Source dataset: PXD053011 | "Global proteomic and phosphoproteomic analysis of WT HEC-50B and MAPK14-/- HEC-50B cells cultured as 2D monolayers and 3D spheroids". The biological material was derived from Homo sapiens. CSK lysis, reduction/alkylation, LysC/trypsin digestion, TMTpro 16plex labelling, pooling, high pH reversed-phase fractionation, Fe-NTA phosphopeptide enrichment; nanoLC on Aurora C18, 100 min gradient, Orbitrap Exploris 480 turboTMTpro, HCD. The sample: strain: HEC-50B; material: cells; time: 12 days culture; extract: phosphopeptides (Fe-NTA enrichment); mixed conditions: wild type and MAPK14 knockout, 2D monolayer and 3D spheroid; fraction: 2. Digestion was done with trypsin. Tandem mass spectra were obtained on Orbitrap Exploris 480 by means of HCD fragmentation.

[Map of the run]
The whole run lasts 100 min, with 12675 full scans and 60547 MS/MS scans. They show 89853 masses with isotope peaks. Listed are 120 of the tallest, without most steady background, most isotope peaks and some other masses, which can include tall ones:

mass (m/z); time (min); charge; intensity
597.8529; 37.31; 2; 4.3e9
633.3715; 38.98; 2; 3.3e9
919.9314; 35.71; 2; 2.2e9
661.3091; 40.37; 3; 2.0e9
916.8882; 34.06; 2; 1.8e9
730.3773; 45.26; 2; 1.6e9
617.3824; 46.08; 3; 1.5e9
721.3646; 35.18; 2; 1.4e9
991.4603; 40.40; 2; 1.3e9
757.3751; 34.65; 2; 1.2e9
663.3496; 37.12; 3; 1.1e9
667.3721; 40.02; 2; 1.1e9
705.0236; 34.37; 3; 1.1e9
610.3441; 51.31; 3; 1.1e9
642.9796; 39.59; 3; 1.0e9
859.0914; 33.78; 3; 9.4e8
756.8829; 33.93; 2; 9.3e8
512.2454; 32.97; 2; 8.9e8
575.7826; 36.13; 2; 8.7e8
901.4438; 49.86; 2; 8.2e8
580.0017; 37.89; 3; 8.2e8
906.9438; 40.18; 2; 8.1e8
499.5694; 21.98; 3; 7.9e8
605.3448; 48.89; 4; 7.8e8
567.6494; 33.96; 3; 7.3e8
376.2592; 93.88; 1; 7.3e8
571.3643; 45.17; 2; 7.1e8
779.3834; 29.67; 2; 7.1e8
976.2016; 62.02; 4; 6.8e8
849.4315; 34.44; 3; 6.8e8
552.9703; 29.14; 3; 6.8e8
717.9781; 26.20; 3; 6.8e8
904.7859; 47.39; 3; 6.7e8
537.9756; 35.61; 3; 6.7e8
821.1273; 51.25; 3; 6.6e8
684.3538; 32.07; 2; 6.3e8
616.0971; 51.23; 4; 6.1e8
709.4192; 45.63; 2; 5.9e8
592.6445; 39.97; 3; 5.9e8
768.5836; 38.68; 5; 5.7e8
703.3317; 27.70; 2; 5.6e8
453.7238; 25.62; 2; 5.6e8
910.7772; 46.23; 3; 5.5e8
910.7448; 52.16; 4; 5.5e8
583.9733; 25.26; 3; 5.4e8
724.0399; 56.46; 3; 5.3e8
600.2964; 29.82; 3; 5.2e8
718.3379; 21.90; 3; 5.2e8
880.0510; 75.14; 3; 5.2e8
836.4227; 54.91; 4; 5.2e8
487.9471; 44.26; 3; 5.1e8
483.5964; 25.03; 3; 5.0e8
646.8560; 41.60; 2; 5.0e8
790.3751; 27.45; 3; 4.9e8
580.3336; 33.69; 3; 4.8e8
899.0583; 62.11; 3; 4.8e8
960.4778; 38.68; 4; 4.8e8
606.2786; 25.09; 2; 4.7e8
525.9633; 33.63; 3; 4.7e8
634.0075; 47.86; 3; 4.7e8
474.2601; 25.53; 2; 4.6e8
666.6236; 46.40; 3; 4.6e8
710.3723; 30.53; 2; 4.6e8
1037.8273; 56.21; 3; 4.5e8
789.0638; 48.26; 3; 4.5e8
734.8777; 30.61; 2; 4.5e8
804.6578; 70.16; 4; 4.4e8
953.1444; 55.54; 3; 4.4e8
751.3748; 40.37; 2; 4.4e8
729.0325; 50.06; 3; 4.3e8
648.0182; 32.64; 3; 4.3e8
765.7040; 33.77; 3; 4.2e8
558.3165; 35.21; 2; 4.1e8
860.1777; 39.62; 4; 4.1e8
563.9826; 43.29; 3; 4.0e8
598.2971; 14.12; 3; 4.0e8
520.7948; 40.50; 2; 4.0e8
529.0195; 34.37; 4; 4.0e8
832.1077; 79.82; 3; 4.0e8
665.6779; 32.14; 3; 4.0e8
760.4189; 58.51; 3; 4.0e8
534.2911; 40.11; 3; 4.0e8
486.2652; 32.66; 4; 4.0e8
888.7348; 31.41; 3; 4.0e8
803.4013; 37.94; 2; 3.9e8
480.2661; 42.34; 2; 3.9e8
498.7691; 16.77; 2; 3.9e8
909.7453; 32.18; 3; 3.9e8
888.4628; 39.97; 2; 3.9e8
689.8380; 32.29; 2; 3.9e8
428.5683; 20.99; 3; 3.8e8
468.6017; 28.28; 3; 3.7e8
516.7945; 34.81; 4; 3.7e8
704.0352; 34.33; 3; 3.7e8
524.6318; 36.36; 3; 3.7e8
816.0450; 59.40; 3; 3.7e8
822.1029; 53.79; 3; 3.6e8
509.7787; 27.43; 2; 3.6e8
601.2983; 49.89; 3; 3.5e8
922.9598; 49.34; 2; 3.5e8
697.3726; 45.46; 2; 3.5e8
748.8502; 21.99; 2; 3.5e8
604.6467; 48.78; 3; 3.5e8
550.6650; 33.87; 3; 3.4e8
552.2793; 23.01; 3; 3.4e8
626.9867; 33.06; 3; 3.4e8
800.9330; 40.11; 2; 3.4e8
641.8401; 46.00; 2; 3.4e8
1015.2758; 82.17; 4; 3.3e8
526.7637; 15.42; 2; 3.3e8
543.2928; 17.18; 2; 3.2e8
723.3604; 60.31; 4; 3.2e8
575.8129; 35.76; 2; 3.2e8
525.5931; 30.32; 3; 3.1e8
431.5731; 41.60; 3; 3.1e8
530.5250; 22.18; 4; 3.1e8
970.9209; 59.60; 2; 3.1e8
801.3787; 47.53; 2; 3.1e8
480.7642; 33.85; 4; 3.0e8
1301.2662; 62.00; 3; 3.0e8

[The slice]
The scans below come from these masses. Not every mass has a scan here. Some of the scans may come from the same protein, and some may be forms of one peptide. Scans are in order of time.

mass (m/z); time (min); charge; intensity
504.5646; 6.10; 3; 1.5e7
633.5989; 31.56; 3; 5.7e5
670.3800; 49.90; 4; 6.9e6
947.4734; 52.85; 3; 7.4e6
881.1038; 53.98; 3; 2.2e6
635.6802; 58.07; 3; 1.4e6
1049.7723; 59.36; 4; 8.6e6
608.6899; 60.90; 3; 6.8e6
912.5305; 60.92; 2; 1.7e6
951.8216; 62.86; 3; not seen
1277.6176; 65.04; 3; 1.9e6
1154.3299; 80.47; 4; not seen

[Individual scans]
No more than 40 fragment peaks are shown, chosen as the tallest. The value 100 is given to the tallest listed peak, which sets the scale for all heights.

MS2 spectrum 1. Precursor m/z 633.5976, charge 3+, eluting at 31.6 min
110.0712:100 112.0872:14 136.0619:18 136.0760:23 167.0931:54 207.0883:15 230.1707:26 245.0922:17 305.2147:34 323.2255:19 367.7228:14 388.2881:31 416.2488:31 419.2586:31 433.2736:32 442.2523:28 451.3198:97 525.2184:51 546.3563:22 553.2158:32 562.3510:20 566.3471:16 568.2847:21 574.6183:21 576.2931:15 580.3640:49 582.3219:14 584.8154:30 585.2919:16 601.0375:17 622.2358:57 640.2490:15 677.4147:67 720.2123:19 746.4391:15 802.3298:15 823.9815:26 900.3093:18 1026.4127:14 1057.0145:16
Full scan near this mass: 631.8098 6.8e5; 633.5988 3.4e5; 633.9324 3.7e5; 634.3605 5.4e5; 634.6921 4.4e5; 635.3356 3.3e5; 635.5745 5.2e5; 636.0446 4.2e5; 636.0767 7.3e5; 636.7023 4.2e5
Plausible peptides: no confident match

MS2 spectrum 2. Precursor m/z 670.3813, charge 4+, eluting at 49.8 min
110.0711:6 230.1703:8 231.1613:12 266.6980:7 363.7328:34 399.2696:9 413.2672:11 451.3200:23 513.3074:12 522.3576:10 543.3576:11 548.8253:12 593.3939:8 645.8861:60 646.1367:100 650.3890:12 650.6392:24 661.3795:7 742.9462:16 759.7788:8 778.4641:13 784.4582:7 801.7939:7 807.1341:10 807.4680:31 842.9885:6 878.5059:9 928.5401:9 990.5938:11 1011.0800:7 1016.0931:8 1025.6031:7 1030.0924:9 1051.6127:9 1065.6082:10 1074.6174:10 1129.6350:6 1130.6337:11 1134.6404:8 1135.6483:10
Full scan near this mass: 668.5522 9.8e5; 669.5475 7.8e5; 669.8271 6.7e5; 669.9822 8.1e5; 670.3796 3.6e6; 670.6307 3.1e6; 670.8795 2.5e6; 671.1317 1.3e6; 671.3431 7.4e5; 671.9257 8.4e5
Plausible peptides:
1. [TMTpro]-RVPS[Phospho]VAEAPQLRPAGTAAAK[TMTpro] - 99%
Fragment matches: y1 at 451.3200, y2 at 522.3576, y3 at 593.3939, y8 at 990.5938, y12++ at 742.9462, y13++ at 778.4641, y14++ at 842.9885, y15++ at 878.5059, b1++ at 231.1613, y18-H3PO4++ at 1011.0800, b2-NH3 at 543.3576, b4-H3PO4++ at 363.7328, b5-H3PO4++ at 413.2672, b7-H3PO4 at 1025.6031, b7-H3PO4++ at 513.3074, b8-H3PO4++ at 548.8253, b10-H3PO4++ at 661.3795, b18-H3PO4++ at 1030.0924, b19-H3PO4++ at 1065.6082, p-H3PO4++++ at 645.8861, p-H3PO4++++ isotope at 646.1367

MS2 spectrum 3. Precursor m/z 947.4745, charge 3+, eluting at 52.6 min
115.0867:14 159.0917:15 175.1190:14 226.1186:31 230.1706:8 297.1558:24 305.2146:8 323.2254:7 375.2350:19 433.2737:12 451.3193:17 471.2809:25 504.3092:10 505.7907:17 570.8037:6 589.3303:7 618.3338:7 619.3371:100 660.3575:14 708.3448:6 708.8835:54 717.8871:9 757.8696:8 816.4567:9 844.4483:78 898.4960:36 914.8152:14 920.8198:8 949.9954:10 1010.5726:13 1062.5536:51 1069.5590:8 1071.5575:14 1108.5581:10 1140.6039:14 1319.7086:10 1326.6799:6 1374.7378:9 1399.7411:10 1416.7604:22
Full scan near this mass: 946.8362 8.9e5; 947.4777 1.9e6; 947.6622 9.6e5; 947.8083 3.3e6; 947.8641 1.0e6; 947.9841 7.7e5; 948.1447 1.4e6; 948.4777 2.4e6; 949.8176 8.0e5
Plausible peptides:
1. [TMTpro]-QADPQPQAWPPPDS[Phospho]PVRVDTVR - 99%
Fragment matches: y1 at 175.1190, y3 at 375.2350, y5 at 589.3303, y8++ at 471.2809, y9 at 1108.5581, y13++ at 757.8696, b1 at 433.2737, b2 at 504.3092, b3 at 619.3371, b5 at 844.4483, b7 at 1069.5590, b8 at 1140.6039, b9 at 1326.6799, y9-H3PO4 at 1010.5726, y9-H3PO4++ at 505.7907, y12-H3PO4 at 1319.7086, y12-H3PO4++ at 660.3575, y13-H3PO4 at 1416.7604, y13-H3PO4++ at 708.8835, y17-H3PO4++ at 949.9954, y19-H3PO4++ at 1062.5536, a5 at 816.4567, p-H3PO4+++ at 914.8152, PQ internal at 226.1186, PQA internal at 297.1558, PQPQAW internal at 708.3448, immonium W at 159.0917, cleaved tag at 305.2146

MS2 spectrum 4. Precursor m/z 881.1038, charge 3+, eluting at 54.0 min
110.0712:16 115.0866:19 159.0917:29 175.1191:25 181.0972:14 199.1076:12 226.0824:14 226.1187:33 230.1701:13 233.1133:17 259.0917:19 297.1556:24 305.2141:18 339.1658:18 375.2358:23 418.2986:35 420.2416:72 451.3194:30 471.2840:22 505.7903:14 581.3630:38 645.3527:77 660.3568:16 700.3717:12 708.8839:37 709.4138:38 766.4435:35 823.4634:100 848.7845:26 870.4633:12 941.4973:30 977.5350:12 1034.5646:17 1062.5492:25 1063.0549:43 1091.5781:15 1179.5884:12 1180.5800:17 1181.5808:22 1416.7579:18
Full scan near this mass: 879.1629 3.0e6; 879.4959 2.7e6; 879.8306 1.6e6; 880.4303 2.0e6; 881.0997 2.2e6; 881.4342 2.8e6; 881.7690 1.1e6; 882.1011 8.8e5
Against scan 3, the neutral mass is about 199.11 Da lighter. Shared peaks include that scan's y1, y3 and y8++. Moved by the same mass: that scan's b7 to 870.4633 (b5 here), b8 to 941.4973 (b6 here).
Plausible peptides:
1. [TMTpro]-DPQPQAWPPPDS[Phospho]PVRVDTVR - 99%
Fragment matches: y1 at 175.1191, y3 at 375.2358, y8++ at 471.2840, b1 at 420.2416, b3 at 645.3527, b5 at 870.4633, b6 at 941.4973, y9-H3PO4++ at 505.7903, y12-H3PO4++ at 660.3568, y13-H3PO4 at 1416.7579, y13-H3PO4++ at 708.8839, y19-H3PO4++ at 1062.5492, PQA internal at 297.1556, immonium W at 159.0917, cleaved tag at 305.2141, y19-H3PO4++ isotope at 1063.0549

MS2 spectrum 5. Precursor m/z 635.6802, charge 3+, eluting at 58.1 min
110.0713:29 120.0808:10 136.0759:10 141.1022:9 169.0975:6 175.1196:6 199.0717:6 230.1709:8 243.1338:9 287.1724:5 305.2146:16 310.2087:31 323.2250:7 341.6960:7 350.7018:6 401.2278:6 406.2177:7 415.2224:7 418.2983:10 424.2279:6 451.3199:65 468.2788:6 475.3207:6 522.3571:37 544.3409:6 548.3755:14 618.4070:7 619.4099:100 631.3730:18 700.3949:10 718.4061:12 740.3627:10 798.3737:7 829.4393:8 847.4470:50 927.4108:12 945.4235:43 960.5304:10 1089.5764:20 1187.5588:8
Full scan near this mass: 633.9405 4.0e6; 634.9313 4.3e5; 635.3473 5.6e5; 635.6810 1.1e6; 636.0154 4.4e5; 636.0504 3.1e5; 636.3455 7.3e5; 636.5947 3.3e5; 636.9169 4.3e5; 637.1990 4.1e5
Plausible peptides:
1. [TMTpro]-LGS[Phospho]SSEIEVPAK[TMTpro] - 85%
2. [TMTpro]-LGSS[Phospho]SEIEVPAK[TMTpro] - 15%
Fragment matches under the best match: y1 at 451.3199, y2 at 522.3571, y3 at 619.4099, y3++ at 310.2087, b1 at 418.2983, b2 at 475.3207, b6 at 945.4235, b8 at 1187.5588, b3-H3PO4 at 544.3409, b4-H3PO4 at 631.3730, b5-H3PO4 at 718.4061, b5-H2O at 798.3737, b6-H3PO4 at 847.4470, b6-H2O at 927.4108, b7-H3PO4 at 960.5304, b8-H3PO4 at 1089.5764, PA-CO internal at 141.1022, PA internal at 169.0975, EI internal at 243.1338, cleaved tag at 305.2146

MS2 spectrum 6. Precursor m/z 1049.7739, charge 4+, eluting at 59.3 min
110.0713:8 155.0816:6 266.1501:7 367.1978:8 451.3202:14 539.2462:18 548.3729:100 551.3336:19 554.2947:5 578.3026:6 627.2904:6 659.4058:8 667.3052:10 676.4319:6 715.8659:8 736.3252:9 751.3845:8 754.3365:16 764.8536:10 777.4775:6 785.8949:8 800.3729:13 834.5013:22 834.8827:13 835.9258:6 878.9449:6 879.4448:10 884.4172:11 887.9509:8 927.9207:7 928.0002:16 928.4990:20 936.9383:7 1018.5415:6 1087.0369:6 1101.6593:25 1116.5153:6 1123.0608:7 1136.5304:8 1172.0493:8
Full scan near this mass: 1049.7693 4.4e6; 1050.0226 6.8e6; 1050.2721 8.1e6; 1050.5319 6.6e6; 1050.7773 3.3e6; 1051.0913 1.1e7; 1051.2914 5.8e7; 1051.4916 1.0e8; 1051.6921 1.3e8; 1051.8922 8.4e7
Plausible peptides:
1. [TMTpro]-TS[Phospho]SVVEEHFQASVSPTEAAPPATGDQSPGLGTQPK[TMTpro] - 35%
2. [TMTpro]-TSS[Phospho]VVEEHFQASVSPTEAAPPATGDQSPGLGTQPK[TMTpro] - 35%
3. [TMTpro]-T[Phospho]SSVVEEHFQASVSPTEAAPPATGDQSPGLGTQPK[TMTpro] - 15%
Fragment matches under the best match: y1 at 451.3202, y2 at 548.3729, y3 at 676.4319, y4 at 777.4775, y5 at 834.5013, y8 at 1101.6593, y8++ at 551.3336, y16++ at 928.0002, b7 at 1116.5153, b8++ at 627.2904, b10++ at 764.8536, b11++ at 800.3729, b14++ at 936.9383, y3-NH3 at 659.4058, b7-H3PO4 at 1018.5415, b8-H3PO4++ at 578.3026, b10-H3PO4++ at 715.8659, b11-H3PO4++ at 751.3845, b12-H2O++ at 834.8827, b13-H2O++ at 884.4172, b14-H3PO4++ at 887.9509, b18-H3PO4++ at 1087.0369, PG internal at 155.0816, APP internal at 266.1501, PPAT internal at 367.1978, PPATGD internal at 539.2462, PGLGTQ internal at 554.2947, immonium H at 110.0713, y16++ isotope at 928.4990

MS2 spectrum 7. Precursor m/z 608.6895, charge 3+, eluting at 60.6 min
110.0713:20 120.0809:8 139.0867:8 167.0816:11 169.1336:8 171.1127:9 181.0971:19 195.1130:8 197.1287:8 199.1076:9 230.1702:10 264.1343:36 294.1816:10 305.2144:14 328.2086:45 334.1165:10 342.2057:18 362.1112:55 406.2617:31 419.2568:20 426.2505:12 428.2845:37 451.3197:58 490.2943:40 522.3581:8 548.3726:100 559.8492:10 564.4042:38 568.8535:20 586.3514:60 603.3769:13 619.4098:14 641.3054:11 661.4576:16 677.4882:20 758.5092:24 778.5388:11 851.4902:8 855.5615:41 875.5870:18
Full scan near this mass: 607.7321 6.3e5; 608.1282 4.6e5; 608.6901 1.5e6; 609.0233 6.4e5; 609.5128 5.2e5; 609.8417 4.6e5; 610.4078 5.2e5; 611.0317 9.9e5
Plausible peptides:
1. [TMTpro]-TPT[Phospho]PPAPTLLK[TMTpro] - 99%
Fragment matches: y1 at 451.3197, y2 at 564.4042, y3 at 677.4882, y4 at 778.5388, y5 at 875.5870, b1 at 406.2617, b3-H3PO4 at 586.3514, b6-H3PO4 at 851.4902, cleaved tag at 305.2144

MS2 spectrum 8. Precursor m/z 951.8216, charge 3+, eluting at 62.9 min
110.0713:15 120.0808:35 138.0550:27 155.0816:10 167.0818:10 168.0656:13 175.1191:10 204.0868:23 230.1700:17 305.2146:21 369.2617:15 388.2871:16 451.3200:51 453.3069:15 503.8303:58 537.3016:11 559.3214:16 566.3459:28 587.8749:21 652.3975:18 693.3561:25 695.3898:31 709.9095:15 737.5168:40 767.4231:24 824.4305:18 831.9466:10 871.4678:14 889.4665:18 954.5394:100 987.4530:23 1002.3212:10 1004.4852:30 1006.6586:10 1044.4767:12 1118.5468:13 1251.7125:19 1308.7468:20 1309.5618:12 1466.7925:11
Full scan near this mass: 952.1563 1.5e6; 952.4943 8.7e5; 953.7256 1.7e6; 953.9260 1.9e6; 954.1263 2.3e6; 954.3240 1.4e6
Plausible peptides:
1. [TMTpro]-M[Oxidation]TSS[Phospho]PVGPGTASAGPSLPGGALPTSVR selected as M+1 - 45%
2. [TMTpro]-M[Oxidation]TS[Phospho]SPVGPGTASAGPSLPGGALPTSVR selected as M+1 - 10%
Fragment matches under the best match: y1 at 175.1191, y5 at 559.3214, y10 at 954.5394, y13 at 1251.7125, y14 at 1308.7468, y16 at 1466.7925, cleaved tag at 305.2146

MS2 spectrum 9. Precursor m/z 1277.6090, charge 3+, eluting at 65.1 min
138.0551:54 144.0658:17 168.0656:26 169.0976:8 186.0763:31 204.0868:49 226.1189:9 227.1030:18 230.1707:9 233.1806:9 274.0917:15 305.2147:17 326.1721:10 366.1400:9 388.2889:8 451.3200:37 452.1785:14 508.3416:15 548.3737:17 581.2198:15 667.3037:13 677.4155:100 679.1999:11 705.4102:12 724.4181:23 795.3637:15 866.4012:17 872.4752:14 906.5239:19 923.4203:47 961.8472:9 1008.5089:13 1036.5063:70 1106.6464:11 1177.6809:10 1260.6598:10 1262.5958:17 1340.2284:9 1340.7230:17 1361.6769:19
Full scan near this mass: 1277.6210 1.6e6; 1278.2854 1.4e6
Plausible peptides:
1. [TMTpro]-SC[Carbamidomethyl]DGAAGLPEVPAESSSS[Phospho]PPGSEVASLTQPEK[TMTpro] selected as M+1 - 50%
2. [TMTpro]-SC[Carbamidomethyl]DGAAGLPEVPAES[Phospho]SSSPPGSEVASLTQPEK[TMTpro] selected as M+1 - 15%
3. [TMTpro]-SC[Carbamidomethyl]DGAAGLPEVPAESS[Phospho]SSPPGSEVASLTQPEK[TMTpro] selected as M+1 - 10%
4. [TMTpro]-SC[Carbamidomethyl]DGAAGLPEVPAESSS[Phospho]SPPGSEVASLTQPEK[TMTpro] selected as M+1 - 10%
Fragment matches under the best match: y1 at 451.3200, y3 at 677.4155, y5 at 906.5239, y7 at 1106.6464, y8 at 1177.6809, y14++ at 872.4752, b3 at 667.3037, b5 at 795.3637, b6 at 866.4012, b7 at 923.4203, b8 at 1036.5063, b10 at 1262.5958, b11 at 1361.6769, a8 at 1008.5089, PA internal at 169.0976, QP internal at 226.1189, PE internal at 227.1030, PEV internal at 326.1721, cleaved tag at 305.2147

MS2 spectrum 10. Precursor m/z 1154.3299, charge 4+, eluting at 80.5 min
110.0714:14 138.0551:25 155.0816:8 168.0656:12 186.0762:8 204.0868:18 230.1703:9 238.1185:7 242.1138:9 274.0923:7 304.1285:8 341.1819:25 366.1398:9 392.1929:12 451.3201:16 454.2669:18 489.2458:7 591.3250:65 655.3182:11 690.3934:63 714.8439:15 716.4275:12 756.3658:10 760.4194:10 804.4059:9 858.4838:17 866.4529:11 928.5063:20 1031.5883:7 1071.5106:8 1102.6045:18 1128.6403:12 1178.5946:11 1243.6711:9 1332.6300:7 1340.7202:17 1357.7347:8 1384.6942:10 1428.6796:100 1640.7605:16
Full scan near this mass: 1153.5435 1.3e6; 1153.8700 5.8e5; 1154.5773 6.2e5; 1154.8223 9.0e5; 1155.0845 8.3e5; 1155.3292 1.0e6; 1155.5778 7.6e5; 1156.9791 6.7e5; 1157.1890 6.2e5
Plausible peptides:
1. [Acetyl]-AQVLHVPAPFPGTPGPAS[Phospho]PPAFPAK[TMTpro]DPDPPYSVETPYGYR - 85%
Fragment matches: y5 at 655.3182, y6 at 756.3658, y9 at 1071.5106, y12 at 1428.6796, y12++ at 714.8439, y14 at 1640.7605, y22++ at 1384.6942, b2 at 242.1138, b3 at 341.1819, b4 at 454.2669, b5 at 591.3250, b6 at 690.3934, b8 at 858.4838, b10 at 1102.6045, b13 at 1357.7347, PG internal at 155.0816, PAK[TMTpro]D internal at 716.4275, K[TMTpro]DPD internal at 760.4194, PAK[TMTpro]DPD internal at 928.5063, immonium H at 110.0714

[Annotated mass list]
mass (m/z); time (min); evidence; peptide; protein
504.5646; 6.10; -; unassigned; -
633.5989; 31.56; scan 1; unassigned; -
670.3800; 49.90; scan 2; [TMTpro]-RVPS[Phospho]VAEAPQLRPAGTAAAK[TMTpro]; KANK2
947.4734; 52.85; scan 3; [TMTpro]-QADPQPQAWPPPDS[Phospho]PVRVDTVR; KANK2
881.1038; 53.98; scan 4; [TMTpro]-DPQPQAWPPPDS[Phospho]PVRVDTVR; KANK2
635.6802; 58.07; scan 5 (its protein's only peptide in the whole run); [TMTpro]-LGS[Phospho]SSEIEVPAK[TMTpro] (site uncertain); APOOL (rests on one peptide)
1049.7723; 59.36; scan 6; [TMTpro]-TS[Phospho]SVVEEHFQASVSPTEAAPPATGDQSPGLGTQPK[TMTpro] (site uncertain); ZZEF1
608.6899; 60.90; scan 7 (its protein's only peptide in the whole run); [TMTpro]-TPT[Phospho]PPAPTLLK[TMTpro]; NCOA6 (rests on one peptide)
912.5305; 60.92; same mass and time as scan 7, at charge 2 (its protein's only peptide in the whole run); [TMTpro]-TPT[Phospho]PPAPTLLK[TMTpro]; NCOA6 (rests on one peptide)
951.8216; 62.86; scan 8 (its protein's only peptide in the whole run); [TMTpro]-M[Oxidation]TSS[Phospho]PVGPGTASAGPSLPGGALPTSVR selected as M+1 (only a guess); NCOA6, if the peptide is right (rests on one peptide)
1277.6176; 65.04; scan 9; [TMTpro]-SC[Carbamidomethyl]DGAAGLPEVPAESSSS[Phospho]PPGSEVASLTQPEK[TMTpro] selected as M+1 (site uncertain); KANK2
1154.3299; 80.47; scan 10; [Acetyl]-AQVLHVPAPFPGTPGPAS[Phospho]PPAFPAK[TMTpro]DPDPPYSVETPYGYR; KANK2

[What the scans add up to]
- Scans 2, 3, 4, 9 and 10: 5 peptides of KN motif and ankyrin repeat domain-containing protein 2 (KANK2, Q63ZY3). These scans cover residues 2-41, 310-331, 411-442 and 537-556 of its 851 residues.